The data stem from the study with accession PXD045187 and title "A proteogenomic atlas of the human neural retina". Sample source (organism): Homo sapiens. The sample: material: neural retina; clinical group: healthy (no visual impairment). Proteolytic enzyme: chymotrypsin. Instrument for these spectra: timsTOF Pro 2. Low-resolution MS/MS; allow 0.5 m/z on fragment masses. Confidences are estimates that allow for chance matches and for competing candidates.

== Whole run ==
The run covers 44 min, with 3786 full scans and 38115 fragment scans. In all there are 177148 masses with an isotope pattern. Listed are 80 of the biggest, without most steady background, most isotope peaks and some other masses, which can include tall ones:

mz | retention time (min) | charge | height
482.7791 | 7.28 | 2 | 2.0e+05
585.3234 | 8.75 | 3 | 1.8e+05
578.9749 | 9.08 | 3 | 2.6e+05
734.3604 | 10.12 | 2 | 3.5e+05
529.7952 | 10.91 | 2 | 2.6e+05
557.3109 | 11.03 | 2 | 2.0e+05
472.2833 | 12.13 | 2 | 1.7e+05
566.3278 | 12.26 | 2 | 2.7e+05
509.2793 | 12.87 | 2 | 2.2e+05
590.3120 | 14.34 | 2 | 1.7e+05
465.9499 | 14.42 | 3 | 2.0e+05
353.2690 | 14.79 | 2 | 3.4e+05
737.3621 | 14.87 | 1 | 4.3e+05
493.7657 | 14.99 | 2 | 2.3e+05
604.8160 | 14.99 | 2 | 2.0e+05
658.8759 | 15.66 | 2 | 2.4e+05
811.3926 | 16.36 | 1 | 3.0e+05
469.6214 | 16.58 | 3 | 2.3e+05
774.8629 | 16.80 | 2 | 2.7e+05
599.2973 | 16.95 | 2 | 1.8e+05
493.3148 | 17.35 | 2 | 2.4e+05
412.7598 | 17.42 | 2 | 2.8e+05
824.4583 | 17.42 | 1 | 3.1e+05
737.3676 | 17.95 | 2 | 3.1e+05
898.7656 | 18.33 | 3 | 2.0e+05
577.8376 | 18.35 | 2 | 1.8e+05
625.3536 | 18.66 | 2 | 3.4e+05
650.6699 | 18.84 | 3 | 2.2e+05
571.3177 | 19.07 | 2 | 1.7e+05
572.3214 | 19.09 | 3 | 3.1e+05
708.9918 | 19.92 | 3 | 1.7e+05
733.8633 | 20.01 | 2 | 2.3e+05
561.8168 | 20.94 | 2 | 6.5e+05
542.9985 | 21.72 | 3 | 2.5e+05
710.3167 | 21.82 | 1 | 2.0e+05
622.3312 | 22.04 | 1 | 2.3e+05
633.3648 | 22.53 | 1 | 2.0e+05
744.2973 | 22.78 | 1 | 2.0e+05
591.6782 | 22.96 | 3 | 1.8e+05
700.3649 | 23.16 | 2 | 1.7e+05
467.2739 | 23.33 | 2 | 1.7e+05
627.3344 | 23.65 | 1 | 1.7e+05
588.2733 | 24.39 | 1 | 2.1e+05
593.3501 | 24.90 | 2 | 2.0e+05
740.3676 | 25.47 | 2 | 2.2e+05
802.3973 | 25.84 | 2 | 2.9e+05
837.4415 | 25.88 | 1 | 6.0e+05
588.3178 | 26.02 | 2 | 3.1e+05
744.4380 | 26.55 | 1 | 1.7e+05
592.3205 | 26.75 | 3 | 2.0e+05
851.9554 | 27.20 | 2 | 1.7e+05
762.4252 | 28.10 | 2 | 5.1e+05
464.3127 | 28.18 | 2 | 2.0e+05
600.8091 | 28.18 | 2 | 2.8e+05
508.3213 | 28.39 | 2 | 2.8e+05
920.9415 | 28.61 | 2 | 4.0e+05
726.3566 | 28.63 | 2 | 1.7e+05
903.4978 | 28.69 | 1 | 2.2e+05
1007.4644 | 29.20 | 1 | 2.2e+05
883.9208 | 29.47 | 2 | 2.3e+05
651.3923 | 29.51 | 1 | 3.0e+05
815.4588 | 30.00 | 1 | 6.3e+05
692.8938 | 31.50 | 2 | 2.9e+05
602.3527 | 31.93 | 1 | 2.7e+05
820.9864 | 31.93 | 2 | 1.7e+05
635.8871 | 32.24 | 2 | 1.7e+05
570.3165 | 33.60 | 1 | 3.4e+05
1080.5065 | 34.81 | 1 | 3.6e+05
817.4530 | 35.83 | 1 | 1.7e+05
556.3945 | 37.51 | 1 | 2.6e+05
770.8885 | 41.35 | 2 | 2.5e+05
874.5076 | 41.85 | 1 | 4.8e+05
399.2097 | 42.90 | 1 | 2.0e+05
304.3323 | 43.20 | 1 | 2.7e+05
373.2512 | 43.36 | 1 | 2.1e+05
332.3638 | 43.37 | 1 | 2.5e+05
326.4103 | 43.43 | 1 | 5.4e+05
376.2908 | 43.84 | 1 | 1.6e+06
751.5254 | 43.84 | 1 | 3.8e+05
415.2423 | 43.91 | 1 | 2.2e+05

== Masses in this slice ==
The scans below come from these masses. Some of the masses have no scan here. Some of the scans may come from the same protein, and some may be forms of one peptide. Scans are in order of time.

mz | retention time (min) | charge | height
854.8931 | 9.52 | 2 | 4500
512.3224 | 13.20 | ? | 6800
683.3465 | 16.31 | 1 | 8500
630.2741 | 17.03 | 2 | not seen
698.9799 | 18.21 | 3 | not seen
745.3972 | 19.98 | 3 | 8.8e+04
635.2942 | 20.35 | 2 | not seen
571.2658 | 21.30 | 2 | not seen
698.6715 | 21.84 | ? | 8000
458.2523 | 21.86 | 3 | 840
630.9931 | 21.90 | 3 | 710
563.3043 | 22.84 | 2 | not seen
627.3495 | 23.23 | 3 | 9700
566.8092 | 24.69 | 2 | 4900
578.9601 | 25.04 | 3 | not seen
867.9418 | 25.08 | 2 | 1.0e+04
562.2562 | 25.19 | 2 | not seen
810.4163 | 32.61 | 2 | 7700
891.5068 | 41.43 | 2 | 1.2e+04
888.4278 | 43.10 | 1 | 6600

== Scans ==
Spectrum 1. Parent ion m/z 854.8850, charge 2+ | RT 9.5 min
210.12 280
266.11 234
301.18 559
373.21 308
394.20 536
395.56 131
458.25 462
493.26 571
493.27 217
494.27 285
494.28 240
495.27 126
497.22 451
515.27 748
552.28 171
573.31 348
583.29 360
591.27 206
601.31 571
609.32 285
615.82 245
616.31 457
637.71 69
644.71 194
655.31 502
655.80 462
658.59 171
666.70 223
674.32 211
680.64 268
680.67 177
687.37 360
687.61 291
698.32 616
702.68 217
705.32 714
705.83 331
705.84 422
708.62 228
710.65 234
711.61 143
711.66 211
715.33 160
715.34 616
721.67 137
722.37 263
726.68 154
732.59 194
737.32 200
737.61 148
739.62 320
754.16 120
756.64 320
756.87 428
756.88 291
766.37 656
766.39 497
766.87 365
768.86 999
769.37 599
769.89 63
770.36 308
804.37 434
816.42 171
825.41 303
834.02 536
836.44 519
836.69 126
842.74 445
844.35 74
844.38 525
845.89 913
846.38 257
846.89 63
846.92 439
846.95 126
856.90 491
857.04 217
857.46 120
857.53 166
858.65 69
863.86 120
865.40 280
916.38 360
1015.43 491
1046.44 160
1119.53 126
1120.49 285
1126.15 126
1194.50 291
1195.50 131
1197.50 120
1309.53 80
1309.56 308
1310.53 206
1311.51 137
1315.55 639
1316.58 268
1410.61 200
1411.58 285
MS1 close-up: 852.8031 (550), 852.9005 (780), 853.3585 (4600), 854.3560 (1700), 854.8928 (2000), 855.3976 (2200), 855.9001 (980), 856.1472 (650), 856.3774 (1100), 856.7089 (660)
Proposed sequence: TAQVDAEEKEDVKSC(+57.02)
Conf.: 0.99
Protein: ATP synthase peripheral stalk subunit d, mitochondrial (ATP5PD, O75947)
Peak identities:
y2+	266.11
b3+	301.18
y3+	394.20
y4+	493.26
b5-H2O+	497.22
b5+	515.27
y5-NH3+	591.27
y11++	655.31
b7+	715.34
b13++	722.37
y6+	737.32
y13++	768.86
y14++	804.37
a8+	816.42
b8+	844.38
precursor-H2O++	845.89
y7+	865.40
y10+	1194.50
y10+ M+1	1195.50
y11+	1309.56
y11+ M+1	1310.53
b12+	1315.55
b12+ M+1	1316.58

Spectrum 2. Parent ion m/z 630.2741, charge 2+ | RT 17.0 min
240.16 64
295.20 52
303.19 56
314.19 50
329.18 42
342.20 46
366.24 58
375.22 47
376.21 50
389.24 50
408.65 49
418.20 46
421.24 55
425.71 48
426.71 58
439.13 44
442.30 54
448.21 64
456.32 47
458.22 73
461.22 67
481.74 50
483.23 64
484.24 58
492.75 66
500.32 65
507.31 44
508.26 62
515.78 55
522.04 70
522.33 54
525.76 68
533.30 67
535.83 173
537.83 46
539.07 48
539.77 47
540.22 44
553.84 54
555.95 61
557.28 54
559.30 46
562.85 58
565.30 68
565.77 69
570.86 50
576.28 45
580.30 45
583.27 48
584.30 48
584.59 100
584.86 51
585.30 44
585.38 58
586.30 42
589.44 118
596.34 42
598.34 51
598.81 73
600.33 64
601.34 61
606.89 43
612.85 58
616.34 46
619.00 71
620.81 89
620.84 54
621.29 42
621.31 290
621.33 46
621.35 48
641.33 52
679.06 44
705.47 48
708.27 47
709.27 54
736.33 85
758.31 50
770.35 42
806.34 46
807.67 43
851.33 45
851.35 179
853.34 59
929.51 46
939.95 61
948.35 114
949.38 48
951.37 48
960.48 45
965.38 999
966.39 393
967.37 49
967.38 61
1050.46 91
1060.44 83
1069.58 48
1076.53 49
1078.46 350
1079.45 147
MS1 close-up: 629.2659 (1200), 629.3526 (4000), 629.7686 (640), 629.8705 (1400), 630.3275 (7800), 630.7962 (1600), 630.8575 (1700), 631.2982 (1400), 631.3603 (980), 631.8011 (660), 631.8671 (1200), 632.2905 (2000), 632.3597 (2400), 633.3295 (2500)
Proposed sequence: KEYAEDDNIY
Conf.: 0.99
Protein: Ubiquitin thioesterase OTUB1 (OTUB1, Q96FW1)
Peak identities:
b2-H2O+	240.16
y2+	295.20
b3+	421.24
b6+	736.33
b7+	851.35
b8-NH3+	948.35
b8-NH3+ M+1	949.38
b8+	965.38
b8+ M+1	966.39
a9+	1050.46
b9-H2O+	1060.44
b9+	1078.46
b9+ M+1	1079.45

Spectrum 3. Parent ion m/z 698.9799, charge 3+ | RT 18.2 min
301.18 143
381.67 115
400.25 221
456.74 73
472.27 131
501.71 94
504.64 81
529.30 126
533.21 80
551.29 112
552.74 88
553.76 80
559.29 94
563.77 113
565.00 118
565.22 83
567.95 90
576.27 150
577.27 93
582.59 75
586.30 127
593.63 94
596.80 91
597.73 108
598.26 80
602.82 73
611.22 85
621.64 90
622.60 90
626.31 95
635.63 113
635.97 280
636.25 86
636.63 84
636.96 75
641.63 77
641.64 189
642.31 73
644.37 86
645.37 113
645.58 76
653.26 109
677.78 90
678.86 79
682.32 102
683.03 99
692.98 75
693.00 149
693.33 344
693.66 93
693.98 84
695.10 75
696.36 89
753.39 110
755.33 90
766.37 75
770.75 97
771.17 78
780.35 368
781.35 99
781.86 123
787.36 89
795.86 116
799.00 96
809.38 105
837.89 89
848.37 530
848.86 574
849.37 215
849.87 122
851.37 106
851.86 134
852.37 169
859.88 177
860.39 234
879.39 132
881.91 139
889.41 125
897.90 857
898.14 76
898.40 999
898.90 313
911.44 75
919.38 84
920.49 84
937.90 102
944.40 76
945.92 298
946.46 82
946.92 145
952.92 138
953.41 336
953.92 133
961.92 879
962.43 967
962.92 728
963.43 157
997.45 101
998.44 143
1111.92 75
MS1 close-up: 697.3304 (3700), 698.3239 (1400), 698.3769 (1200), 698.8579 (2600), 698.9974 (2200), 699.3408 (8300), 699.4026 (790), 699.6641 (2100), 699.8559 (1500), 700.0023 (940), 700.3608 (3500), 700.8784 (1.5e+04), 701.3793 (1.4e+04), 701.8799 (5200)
Relative to scan 1, this peptide measures about 386.16 Da heavier. Recurring here: scan 1's b3+. Shifted by that mass, divided by the ion's charge: scan 1's y3+ to 780.35 (y6+ here), y4+ to 879.39 (y7+ here), y11++ to 848.86 (y14++ here), y13++ to 962.43 (y16++ here), y14++ to 997.45 (y17++ here).
Proposed sequence: TAQVDAEEKEDVKSC(+57.02)AEW
Conf.: 0.98
Protein: ATP synthase peripheral stalk subunit d, mitochondrial (ATP5PD, O75947)
Peak identities:
b3+	301.18
b4+	400.25
b10++	551.29
y4+	565.22
b6+	586.30
y10++	626.31
precursor-H2O+++	693.33
y12++	755.33
y6+	780.35
y6+ M+1	781.35
y14++	848.86
y7+	879.39
y15++	897.90
b17++	945.92
y16++	962.43
y17++	997.45

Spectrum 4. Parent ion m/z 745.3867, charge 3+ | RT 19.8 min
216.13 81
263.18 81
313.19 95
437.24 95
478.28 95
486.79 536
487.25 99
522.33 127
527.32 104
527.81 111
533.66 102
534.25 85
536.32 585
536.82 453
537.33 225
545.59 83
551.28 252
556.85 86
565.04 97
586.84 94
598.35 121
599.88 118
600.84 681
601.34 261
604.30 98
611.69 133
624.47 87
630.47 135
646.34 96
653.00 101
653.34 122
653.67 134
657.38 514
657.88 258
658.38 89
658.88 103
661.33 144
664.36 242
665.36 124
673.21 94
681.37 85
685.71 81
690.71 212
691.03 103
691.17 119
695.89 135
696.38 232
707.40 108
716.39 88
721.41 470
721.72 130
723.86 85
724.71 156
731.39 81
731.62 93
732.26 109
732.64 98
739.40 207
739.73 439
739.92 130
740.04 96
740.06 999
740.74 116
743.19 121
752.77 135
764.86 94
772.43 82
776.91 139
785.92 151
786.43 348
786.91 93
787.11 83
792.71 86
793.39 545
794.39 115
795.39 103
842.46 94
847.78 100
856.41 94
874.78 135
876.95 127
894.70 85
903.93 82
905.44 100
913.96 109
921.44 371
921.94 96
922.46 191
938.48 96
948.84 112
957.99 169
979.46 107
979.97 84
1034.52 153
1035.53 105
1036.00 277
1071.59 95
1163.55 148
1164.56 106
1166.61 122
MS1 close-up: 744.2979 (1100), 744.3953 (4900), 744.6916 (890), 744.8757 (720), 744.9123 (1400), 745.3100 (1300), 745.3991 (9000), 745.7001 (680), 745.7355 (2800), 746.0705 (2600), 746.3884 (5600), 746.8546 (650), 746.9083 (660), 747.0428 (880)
Proposed sequence: KNTRTNEKVELQELNDRF
Conf.: 0.99
Protein: Vimentin (VIM, P08670)
Peak identities:
y3+	437.24
b8++	486.79
y4-NH3+	534.25
b9++	536.32
y4+	551.28
b10++	600.84
b5+	601.34
y5-H2O+	646.34
b11++	657.38
y5+	664.36
y5+ M+1	665.36
y11++	695.89
b12++	721.41
precursor-H2O+++	739.73
b13++	785.92
y6+	793.39
y6+ M+1	794.39
b14++	842.46
y7+	921.44
y8+	1034.52
y8+ M+1	1035.53
b9+	1071.59
y9+	1163.55
y9+ M+1	1164.56

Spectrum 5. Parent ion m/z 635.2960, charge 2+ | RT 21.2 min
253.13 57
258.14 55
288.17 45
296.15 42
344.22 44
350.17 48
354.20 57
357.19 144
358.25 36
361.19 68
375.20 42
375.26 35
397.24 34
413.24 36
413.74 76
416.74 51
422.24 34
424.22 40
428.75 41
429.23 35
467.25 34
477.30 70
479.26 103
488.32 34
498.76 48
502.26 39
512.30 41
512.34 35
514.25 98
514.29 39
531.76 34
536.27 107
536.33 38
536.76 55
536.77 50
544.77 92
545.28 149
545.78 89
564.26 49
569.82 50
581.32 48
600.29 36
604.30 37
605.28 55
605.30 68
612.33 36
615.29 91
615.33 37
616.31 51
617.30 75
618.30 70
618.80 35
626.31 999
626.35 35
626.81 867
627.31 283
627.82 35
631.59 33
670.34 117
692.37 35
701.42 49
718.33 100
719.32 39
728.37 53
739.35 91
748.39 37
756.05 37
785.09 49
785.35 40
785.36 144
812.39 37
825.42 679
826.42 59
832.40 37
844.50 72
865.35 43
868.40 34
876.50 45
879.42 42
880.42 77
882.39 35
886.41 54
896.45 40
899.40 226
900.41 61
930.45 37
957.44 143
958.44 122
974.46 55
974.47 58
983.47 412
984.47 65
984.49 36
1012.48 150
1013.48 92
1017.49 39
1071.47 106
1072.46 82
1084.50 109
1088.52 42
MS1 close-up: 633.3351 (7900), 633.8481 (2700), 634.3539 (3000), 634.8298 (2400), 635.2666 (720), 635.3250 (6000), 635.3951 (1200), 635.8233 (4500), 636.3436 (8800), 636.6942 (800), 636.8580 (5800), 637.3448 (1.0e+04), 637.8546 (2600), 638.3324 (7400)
Proposed sequence: QELNDRFANY
Conf.: 0.99
Protein: Vimentin (VIM, P08670) (or a close relative)
Peak identities:
b2+	258.14
y2+	296.15
y3-NH3+	350.17
b3-NH3+	354.20
b4-H2O+	467.25
y4+	514.25
b9++	544.77
b5+	600.29
precursor-H2O++	626.31
y5+	670.34
b6-NH3+	739.35
y6+	785.36
y7-NH3+	882.39
b7-NH3+	886.41
y7+	899.40
y7+ M+1	900.41
b8-NH3+	957.44
b8+	974.47
y8+	1012.48
y8+ M+1	1013.48
b9-NH3+	1071.47
b9-NH3+ M+1	1072.46
b9+	1088.52

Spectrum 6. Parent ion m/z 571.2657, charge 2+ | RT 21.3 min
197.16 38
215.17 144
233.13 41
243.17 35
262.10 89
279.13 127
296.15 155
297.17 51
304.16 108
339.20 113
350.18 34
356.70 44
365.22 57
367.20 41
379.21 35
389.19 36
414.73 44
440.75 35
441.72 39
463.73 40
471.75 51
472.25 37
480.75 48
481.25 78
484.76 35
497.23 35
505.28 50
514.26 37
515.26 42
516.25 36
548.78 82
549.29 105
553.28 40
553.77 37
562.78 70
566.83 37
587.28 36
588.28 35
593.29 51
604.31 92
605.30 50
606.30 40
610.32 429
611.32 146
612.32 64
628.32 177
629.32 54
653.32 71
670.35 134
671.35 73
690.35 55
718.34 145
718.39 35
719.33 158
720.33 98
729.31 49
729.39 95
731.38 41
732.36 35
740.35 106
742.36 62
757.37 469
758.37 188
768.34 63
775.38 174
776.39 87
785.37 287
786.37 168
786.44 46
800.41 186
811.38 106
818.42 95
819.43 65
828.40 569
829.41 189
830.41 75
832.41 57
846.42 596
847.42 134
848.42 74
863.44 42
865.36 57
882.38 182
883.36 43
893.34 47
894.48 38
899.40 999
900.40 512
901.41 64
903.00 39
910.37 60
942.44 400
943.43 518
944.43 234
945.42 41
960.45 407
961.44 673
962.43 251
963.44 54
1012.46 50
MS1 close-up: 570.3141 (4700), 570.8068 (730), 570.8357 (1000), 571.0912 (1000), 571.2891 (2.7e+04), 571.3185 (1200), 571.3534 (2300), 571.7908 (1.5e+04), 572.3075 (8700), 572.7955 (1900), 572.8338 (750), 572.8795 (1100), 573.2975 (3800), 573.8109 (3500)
Against scan 5, the neutral mass is about 128.06 Da lighter. Recurring here: that scan's y2+, y4+, y5+, y6+, y7+ and y8+. Moved by the same mass: scan 5's b5+ to 472.25 (b4+ here), b8+ to 846.42 (b7+ here), b9+ to 960.45 (b8+ here).
Proposed sequence: ELNDRFANY
Conf.: 0.99
Protein: Vimentin (VIM, P08670) (or a close relative)
Peak identities:
a2+	215.17
b2+	243.17
y2-NH3+	279.13
y2+	296.15
b3-H2O+	339.20
y3-NH3+	350.18
y3+	367.20
b4+	472.25
y4-NH3+	497.23
y4+	514.26
b5-H2O+	610.32
b5+	628.32
b5+ M+1	629.32
y5-NH3+	653.32
y5+	670.35
y5+ M+1	671.35
b6-H2O+	757.37
y6-NH3+	768.34
b6+	775.38
b6+ M+1	776.39
y6+	785.37
y6+ M+1	786.37
a7+	818.42
b7-H2O+	828.40
b7+	846.42
b7+ M+1	847.42
y7-NH3+	882.38
y7-NH3+ M+1	883.36
y7+	899.40
y7+ M+1	900.40
b8-H2O+	942.44
b8-NH3+	943.43
b8-NH3+ M+1	944.43
b8+	960.45
y8+	1012.46

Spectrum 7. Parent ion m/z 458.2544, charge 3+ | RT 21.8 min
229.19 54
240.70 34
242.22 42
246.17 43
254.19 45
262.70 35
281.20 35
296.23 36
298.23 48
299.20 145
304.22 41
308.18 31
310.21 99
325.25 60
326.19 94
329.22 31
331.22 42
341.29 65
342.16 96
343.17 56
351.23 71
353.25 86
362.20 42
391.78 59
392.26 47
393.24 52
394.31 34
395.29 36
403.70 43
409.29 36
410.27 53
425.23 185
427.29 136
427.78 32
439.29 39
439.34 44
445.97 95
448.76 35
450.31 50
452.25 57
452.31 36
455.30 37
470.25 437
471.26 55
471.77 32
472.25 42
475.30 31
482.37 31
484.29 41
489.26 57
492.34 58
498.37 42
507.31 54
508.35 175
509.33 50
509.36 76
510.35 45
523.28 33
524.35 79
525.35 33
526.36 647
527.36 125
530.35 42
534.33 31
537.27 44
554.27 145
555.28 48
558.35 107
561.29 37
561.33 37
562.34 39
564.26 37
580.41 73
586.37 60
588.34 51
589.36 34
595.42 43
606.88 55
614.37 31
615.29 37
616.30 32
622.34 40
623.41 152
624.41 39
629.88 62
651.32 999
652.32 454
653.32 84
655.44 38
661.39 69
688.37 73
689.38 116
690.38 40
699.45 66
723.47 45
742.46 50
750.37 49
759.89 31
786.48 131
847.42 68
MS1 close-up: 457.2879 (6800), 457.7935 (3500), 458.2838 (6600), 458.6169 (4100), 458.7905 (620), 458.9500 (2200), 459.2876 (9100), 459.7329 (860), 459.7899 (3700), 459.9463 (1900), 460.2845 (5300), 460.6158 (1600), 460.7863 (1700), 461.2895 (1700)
Proposed sequence: NALKVPVPEDKY
Conf.: 0.99
Protein: ATP synthase peripheral stalk subunit d, mitochondrial (ATP5PD, O75947)
Peak identities:
b3+	299.20
y2+	310.21
y5++	326.19
y3+	425.23
b4+	427.29
b5-H2O+	508.35
b5+	526.36
b5+ M+1	527.36
y4+	554.27
y4+ M+1	555.28
b6+	623.41
b6+ M+1	624.41
y5+	651.32
y5+ M+1	652.32
y6+	750.37
y7+	847.42

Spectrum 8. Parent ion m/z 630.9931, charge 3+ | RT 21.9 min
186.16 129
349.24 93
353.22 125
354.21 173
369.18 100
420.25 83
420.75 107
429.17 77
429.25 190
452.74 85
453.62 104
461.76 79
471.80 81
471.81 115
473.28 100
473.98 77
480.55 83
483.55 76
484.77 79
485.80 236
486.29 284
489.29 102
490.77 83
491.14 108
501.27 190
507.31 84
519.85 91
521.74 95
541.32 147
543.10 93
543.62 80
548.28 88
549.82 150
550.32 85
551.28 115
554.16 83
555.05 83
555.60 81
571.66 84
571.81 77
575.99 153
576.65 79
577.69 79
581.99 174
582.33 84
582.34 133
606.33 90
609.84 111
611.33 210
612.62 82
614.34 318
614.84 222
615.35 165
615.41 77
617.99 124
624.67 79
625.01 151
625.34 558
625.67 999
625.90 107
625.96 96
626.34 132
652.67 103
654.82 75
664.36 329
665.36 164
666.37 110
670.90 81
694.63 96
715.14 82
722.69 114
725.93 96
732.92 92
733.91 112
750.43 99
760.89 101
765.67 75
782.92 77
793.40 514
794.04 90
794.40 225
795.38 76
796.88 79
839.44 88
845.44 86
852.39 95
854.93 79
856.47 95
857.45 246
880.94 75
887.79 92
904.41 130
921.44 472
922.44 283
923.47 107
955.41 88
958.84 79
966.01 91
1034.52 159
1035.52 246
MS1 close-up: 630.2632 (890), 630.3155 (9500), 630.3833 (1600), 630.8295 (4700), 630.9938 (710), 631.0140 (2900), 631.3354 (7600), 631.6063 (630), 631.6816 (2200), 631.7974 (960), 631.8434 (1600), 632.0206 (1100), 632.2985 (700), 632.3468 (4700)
Against scan 4, this peptide measures about 343.18 Da lighter. The peaks in common include scan 4's y4+, y5+, y6+, y7+ and y8+. Moved by the same mass, divided by the ion's charge: scan 4's b10++ to 429.25 (b7++ here), b12++ to 549.82 (b9++ here), b13++ to 614.34 (b10++ here), b14++ to 670.90 (b11++ here).
Proposed sequence: RTNEKVELQELNDRF
Conf.: 0.99
Protein: Vimentin (VIM, P08670) (or a close relative)
Peak identities:
b3-H2O+	354.21
b7++	429.25
a4+	473.28
b8++ or b12+++	485.80
b4+	501.27
b9++	549.82
y4+	551.28
y9++	582.34
b5-H2O+	611.33
b10++	614.34
precursor-H2O+++	625.34
y5+	664.36
y5+ M+1	665.36
b11++	670.90
y6+	793.40
b7+	857.45
y7+	921.44
y7+ M+1	922.44
y8+	1034.52

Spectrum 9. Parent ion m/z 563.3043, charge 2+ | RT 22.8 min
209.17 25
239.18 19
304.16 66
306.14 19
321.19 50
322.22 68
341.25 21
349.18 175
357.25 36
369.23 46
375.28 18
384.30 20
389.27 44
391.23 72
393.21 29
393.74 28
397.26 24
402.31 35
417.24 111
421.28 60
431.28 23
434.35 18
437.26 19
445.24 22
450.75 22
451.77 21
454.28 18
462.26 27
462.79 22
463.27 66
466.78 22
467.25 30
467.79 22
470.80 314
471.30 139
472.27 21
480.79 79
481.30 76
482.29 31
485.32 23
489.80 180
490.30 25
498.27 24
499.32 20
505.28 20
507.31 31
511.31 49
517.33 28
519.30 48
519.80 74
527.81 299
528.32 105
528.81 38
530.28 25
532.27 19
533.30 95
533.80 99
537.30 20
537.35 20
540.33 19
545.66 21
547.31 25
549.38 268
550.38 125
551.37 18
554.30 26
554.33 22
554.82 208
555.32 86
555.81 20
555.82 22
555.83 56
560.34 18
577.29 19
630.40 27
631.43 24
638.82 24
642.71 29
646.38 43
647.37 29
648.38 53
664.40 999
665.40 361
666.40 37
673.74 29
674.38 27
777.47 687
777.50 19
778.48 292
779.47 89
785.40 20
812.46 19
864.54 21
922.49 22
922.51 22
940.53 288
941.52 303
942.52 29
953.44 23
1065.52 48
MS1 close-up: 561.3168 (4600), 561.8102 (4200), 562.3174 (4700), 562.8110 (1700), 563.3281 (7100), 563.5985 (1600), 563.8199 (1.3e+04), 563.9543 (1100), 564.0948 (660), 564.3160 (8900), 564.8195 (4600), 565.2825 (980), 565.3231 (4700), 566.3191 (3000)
Proposed sequence: ANYIDKVRF
Conf.: 0.99
Protein: Vimentin (VIM, P08670)
Peak identities:
y2-H2O+	304.16
a3+	321.19
y2+	322.22
b3+	349.18
y3+	421.28
b4-NH3+	445.24
b4+	462.26
y7++	470.80
y8++	527.81
y4+	549.38
y4+ M+1	550.38
b5+	577.29
y5-H2O+	646.38
y5+	664.40
y5+ M+1	665.40
y6+	777.47
y7-H2O+	922.51
y7+	940.53

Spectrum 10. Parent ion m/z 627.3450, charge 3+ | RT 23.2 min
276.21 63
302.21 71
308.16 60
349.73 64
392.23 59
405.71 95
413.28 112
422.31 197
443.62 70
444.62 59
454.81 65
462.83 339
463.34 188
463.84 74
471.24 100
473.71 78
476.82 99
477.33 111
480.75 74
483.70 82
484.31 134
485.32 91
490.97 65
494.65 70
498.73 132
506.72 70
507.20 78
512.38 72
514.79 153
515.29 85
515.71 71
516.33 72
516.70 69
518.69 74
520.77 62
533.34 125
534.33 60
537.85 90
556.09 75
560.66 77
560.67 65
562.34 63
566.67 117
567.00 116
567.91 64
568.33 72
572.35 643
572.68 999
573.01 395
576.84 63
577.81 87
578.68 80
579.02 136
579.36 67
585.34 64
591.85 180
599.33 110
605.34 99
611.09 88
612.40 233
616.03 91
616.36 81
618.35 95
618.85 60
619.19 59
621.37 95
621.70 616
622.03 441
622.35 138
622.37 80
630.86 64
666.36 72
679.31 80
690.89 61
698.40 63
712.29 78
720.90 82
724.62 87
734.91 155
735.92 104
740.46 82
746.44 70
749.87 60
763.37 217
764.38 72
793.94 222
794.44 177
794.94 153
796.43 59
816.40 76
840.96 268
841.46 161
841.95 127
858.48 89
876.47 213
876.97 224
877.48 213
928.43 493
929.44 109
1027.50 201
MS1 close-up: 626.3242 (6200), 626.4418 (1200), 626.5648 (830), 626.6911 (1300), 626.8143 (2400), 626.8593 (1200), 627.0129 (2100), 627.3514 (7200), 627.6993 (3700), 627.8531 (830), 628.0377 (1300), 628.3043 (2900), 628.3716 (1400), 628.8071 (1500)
Proposed sequence: KANVAKAGLVDDFEKKF
Conf.: 0.99
Protein: ATP synthase peripheral stalk subunit d, mitochondrial (ATP5PD, O75947)
Peak identities:
b4+	413.28
y3+	422.31
b10++	476.82
b5+	484.31
y4-H2O+	533.34
b16+++	572.68
b12++	591.85
y10++	599.33
b6+	612.40
precursor-H2O+++	621.70
b7-NH3+	666.36
y5+	698.40
b8+	740.46
b15++	793.94
y15++	840.96
y16++	876.47
y7+	928.43
y7+ M+1	929.44
y8+	1027.50

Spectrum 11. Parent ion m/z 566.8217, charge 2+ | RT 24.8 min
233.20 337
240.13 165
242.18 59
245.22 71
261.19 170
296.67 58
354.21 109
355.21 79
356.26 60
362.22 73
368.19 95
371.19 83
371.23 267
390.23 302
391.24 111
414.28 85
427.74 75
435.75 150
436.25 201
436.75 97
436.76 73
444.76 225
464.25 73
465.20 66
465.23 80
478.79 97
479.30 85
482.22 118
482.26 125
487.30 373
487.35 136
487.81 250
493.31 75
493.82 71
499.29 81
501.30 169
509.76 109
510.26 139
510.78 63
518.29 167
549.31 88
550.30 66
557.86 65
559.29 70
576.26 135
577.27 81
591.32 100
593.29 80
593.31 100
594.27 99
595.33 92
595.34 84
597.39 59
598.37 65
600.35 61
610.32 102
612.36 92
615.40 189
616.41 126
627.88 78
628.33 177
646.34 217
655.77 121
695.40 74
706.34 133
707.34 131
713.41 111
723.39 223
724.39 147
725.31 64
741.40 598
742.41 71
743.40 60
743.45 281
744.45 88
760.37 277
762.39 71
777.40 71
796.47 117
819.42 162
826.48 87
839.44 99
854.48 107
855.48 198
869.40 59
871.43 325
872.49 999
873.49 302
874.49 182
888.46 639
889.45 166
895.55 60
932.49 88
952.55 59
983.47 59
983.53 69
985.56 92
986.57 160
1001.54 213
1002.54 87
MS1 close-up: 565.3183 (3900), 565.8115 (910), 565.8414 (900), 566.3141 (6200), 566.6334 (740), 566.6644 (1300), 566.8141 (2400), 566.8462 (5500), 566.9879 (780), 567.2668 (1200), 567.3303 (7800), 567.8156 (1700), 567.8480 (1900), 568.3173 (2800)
Proposed sequence: FLEQQNKIL
Conf.: 0.90
Lower-ranked matches: FLEQQNKLL 0.10
The I/L forms fit the peaks equally well.
Protein: Vimentin (VIM, P08670) (or a close relative)
Peak identities, taking the likeliest candidate:
a2+	233.20
y2+	245.22
b2+	261.19
a3+	362.22
b3+	390.23
b3+ M+1	391.24
y4+	487.30
y8++	493.31
b4+	518.29
precursor-H2O++	557.86
y5-H2O+	597.39
y5-NH3+	598.37
y5+	615.40
b5-H2O+	628.33
b5+	646.34
y6+	743.45
y6+ M+1	744.45
b6+	760.37
y7-H2O+	854.48
y7-NH3+	855.48
b7-NH3+	871.43
y7+	872.49
y7+ M+1	873.49
b7+	888.46
b7+ M+1	889.45
b8-H2O+	983.53
y8+	985.56
b8+	1001.54
b8+ M+1	1002.54

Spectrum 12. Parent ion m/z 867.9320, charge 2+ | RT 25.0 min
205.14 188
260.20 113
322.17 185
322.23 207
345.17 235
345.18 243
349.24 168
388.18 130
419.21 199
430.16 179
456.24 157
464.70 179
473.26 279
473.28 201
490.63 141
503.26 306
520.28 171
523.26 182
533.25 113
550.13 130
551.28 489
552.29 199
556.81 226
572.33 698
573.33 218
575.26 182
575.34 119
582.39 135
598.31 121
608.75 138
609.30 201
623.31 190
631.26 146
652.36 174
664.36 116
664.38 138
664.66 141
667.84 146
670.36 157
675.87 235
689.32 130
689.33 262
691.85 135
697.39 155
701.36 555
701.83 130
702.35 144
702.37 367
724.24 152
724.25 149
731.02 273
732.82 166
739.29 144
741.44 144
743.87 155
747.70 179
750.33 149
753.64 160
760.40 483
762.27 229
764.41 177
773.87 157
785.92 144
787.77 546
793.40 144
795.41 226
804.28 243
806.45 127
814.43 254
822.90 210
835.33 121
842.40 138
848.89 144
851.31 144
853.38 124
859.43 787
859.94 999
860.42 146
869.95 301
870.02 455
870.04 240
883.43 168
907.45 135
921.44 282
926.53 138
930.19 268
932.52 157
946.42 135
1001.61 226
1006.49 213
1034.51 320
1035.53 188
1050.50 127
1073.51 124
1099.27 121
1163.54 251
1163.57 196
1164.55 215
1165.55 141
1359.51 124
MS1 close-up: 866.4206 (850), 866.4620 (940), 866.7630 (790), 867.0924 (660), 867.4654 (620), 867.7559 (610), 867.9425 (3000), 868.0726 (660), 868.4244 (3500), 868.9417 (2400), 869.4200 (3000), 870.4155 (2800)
Against scan 8, this peptide measures about 156.11 Da lighter. Shared peaks include that scan's y4+, y5+, y6+, y7+, y8+ and y9++. Moved by the same mass: scan 8's b4+ to 345.18 (b3+ here), b7+ to 701.36 (b6+ here).
Proposed sequence: TNEKVELQELNDRF
Conf.: 0.99
Protein: Vimentin (VIM, P08670) (or a close relative)
Peak identities:
y2+	322.23
b3+	345.18
y3-H2O+	419.21
b4-NH3+	456.24
b4+	473.26
y4-H2O+	533.25
y4+	551.28
y4+ M+1	552.29
b5+	572.33
b5+ M+1	573.33
y9++	582.39
y5+	664.38
b6+	701.36
y12++	760.40
y6+	793.40
b7+	814.43
precursor-H2O++	859.43
y7+	921.44
y8+	1034.51
y8+ M+1	1035.53
y9+	1163.54

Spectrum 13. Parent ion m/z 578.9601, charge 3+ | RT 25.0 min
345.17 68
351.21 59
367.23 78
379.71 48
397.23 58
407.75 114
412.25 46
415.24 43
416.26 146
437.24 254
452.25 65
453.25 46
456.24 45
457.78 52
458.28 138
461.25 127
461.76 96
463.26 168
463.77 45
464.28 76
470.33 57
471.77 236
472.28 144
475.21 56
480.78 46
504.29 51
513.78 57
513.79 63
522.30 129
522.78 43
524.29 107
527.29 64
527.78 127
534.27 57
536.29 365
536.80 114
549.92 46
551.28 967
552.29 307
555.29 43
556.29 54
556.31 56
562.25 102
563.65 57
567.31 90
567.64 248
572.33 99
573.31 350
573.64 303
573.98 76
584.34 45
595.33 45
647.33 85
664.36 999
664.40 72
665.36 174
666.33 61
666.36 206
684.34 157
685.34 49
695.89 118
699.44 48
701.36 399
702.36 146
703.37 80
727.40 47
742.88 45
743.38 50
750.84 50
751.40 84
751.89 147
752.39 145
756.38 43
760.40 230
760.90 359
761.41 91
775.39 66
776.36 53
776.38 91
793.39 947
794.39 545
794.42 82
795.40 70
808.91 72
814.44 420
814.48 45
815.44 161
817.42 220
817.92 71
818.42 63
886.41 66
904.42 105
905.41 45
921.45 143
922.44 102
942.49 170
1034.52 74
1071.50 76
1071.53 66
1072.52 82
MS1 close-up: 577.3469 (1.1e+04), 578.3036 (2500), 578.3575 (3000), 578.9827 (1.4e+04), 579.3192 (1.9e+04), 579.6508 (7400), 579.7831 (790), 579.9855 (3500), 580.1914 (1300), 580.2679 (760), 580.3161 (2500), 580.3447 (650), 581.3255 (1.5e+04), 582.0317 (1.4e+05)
Same neutral mass as scan 12, at another charge and at about the same time. Shared peaks include scan 12's b6+, b7+, y4+, y5+, y6+, y7+, y8+ and y12++.
Proposed sequence: TNEKVELQELNDRF
Conf.: 0.99
Protein: Vimentin (VIM, P08670) (or a close relative)
Peak identities:
b3+	345.17
b7++	407.75
y3+	437.24
b4-NH3+	456.24
y7++	461.25
b8++	471.77
b13+++	524.29
y4-NH3+	534.27
b9++	536.29
y4+	551.28
y4+ M+1	552.29
b5-NH3+	555.29
b5+	572.33
precursor-H2O+++	573.31
y5-NH3+	647.33
y5+	664.36
b6-NH3+	684.34
b6-NH3+ M+1	685.34
y11++	695.89
b6+	701.36
b6+ M+1	702.36
y12++	760.40
y6-H2O+	775.39
y6-NH3+ or b13-H2O++	776.38
y6+	793.39
y6+ M+1	794.39
b7+	814.44
y13++	817.42
y7-NH3+	904.42
y7-NH3+ M+1	905.41
y7+	921.45
y7+ M+1	922.44
b8+	942.49
y8+	1034.52
b9+	1071.50

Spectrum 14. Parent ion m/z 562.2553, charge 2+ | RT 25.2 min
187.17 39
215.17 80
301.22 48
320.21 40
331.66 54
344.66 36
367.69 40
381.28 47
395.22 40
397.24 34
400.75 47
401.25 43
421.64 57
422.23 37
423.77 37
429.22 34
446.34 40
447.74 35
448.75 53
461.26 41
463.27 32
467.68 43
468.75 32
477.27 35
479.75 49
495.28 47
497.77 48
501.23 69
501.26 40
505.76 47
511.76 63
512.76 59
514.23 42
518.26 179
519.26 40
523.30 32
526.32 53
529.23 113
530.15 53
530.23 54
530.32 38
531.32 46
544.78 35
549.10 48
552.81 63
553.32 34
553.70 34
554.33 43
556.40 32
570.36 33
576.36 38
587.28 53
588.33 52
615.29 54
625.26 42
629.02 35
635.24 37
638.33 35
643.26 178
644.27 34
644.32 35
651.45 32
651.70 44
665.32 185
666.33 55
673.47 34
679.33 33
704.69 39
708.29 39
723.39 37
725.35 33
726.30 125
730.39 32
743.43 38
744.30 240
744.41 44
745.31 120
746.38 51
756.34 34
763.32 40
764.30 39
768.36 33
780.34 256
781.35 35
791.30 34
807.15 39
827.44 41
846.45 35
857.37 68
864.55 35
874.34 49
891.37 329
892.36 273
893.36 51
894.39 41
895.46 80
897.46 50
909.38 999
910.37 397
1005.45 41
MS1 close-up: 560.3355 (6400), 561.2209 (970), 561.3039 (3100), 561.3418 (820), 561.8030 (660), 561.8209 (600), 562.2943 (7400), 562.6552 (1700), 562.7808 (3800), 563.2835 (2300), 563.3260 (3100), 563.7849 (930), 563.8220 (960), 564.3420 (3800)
Proposed sequence: TIEDFHNTF
Conf.: 0.99
Protein: Ubiquitin thioesterase OTUB1 (OTUB1, Q96FW1)
Peak identities:
a2+	187.17
b2+	215.17
y3+	381.28
y4-NH3+	501.23
y4+	518.26
y4+ M+1	519.26
y5+	665.32
y5+ M+1	666.33
b6-H2O+	725.35
b6-NH3+	726.30
b6+	743.43
y6-NH3+	763.32
y6+	780.34
y6+ M+1	781.35
b7+	857.37
y7-H2O+	891.37
y7+	909.38
y7+ M+1	910.37
y8-NH3+	1005.45

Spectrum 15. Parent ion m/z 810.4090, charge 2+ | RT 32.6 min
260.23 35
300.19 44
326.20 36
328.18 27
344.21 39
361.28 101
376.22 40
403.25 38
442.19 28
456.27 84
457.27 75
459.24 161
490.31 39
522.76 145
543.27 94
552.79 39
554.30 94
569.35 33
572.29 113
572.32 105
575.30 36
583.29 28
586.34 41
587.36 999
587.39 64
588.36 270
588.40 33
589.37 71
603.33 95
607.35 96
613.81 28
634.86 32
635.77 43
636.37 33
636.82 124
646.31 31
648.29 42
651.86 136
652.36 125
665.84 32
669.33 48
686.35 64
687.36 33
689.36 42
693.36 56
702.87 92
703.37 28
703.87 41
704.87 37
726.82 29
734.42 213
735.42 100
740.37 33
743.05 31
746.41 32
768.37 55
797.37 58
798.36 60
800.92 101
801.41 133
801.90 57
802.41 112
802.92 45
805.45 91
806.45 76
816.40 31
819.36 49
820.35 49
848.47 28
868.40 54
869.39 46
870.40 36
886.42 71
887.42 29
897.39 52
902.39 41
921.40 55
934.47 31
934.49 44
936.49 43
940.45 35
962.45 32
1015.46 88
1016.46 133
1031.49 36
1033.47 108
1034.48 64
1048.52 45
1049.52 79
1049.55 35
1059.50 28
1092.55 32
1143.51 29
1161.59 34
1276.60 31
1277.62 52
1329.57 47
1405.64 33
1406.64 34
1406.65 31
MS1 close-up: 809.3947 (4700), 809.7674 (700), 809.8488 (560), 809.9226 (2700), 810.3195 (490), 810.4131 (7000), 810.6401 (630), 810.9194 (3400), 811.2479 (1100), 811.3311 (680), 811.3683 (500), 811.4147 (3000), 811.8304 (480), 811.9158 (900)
Proposed sequence: TIEDLNEAFPETKL
Conf.: 0.99
Protein: ATP synthase peripheral stalk subunit d, mitochondrial (ATP5PD, O75947)
Peak identities:
y2+	260.23
b3-H2O+	326.20
y3+	361.28
y7++	403.25
b4+	459.24
y4+	490.31
b5-H2O+	554.30
y5-H2O+	569.35
b5+	572.29
y5+	587.36
b6-NH3+	669.33
b6+	686.35
b6+ M+1	687.36
y12++	703.37
y6+	734.42
y6+ M+1	735.42
b7-H2O+	797.37
b7-NH3+	798.36
precursor-H2O++	801.41
y7+	805.45
b8-H2O+	868.40
b8+	886.42
b8+ M+1	887.42
y8+	934.49
b9-H2O+	1015.46
b9-NH3+	1016.46
y9-NH3+	1031.49
b9+	1033.47
b9+ M+1	1034.48
y9+	1048.52
y10+	1161.59
y11+	1276.60
y12+	1405.64
y12+ M+1	1406.64

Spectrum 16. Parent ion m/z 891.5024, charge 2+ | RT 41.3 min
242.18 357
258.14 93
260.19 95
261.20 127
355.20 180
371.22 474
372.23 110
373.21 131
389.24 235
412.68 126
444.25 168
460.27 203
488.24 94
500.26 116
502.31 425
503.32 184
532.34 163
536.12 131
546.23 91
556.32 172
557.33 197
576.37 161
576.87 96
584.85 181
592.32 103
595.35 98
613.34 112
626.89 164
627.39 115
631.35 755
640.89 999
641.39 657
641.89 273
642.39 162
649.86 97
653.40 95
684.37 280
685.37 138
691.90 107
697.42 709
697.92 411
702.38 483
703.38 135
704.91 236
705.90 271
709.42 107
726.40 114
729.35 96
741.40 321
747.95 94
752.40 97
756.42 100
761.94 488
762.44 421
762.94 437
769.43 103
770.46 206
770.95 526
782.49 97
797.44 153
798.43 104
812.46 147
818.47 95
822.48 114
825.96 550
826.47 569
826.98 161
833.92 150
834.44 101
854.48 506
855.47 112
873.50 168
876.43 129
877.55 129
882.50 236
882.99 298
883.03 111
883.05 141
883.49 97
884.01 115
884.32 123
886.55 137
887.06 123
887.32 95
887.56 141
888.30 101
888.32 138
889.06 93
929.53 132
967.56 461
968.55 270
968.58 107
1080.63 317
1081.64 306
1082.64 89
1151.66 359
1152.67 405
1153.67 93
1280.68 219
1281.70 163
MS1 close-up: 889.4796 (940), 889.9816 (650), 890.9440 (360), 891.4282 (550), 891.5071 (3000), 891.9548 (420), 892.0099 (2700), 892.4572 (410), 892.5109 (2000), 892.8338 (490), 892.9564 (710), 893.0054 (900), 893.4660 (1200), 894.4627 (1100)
Proposed sequence: LEQQNKILLAELEQL
Conf.: 0.99
Protein: Vimentin (VIM, P08670)
Peak identities:
y2-H2O+	242.18
y2+	260.19
b3+	371.22
y3+	389.24
y4+	502.31
y4+ M+1	503.32
b5-H2O+	595.35
b5+	613.34
y5+	631.35
b11++	640.89
y6-H2O+	684.37
b12++ or y12-H2O++	697.42
y6+	702.38
y6+ M+1	703.38
b6+	741.40
y13++	770.46
y7-H2O+	797.44
b14++ or y14-H2O++	825.96
b7+	854.48
b7+ M+1	855.47
precursor-H2O++	882.50
b8+	967.56
b8+ M+1	968.55
b9+	1080.63
b10+	1151.66
b11+	1280.68
b11+ M+1	1281.70

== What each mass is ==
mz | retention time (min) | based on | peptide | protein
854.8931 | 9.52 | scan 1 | TAQVDAEEKEDVKSC(+57.02) | ATP5PD
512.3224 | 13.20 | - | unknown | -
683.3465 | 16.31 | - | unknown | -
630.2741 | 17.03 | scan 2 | KEYAEDDNIY | OTUB1
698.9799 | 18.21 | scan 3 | TAQVDAEEKEDVKSC(+57.02)AEW | ATP5PD
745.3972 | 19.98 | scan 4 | KNTRTNEKVELQELNDRF | VIM
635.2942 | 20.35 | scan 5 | QELNDRFANY | VIM (or a close relative)
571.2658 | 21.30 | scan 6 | ELNDRFANY | VIM (or a close relative)
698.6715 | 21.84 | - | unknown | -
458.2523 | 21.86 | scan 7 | NALKVPVPEDKY | ATP5PD
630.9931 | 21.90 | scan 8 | RTNEKVELQELNDRF | VIM (or a close relative)
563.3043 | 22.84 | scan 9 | ANYIDKVRF | VIM
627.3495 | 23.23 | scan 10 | KANVAKAGLVDDFEKKF | ATP5PD
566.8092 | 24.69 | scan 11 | FLEQQNKIL | VIM (or a close relative)
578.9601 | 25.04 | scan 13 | TNEKVELQELNDRF | VIM (or a close relative)
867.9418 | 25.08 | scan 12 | TNEKVELQELNDRF | VIM (or a close relative)
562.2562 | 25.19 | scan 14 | TIEDFHNTF | OTUB1
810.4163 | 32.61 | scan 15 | TIEDLNEAFPETKL | ATP5PD
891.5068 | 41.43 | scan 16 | LEQQNKILLAELEQL | VIM
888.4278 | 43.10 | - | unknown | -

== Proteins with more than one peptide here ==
- Scans 1, 3, 7, 10 and 15: 5 peptides of ATP synthase peripheral stalk subunit d, mitochondrial (ATP5PD, O75947). These scans cover residues 58-104 and 132-145 of its 161 residues.
- Scans 2 and 14: 2 peptides of Ubiquitin thioesterase OTUB1 (OTUB1, Q96FW1). These scans cover residues 59-68 and 134-142 of its 271 residues.
- Scans 4, 5, 6, 8, 9, 11, 12, 13 and 16: 8 peptides of Vimentin (VIM, P08670). These scans cover residues 97-138 of its 466 residues. 5 of the peptides could also come from a close relative.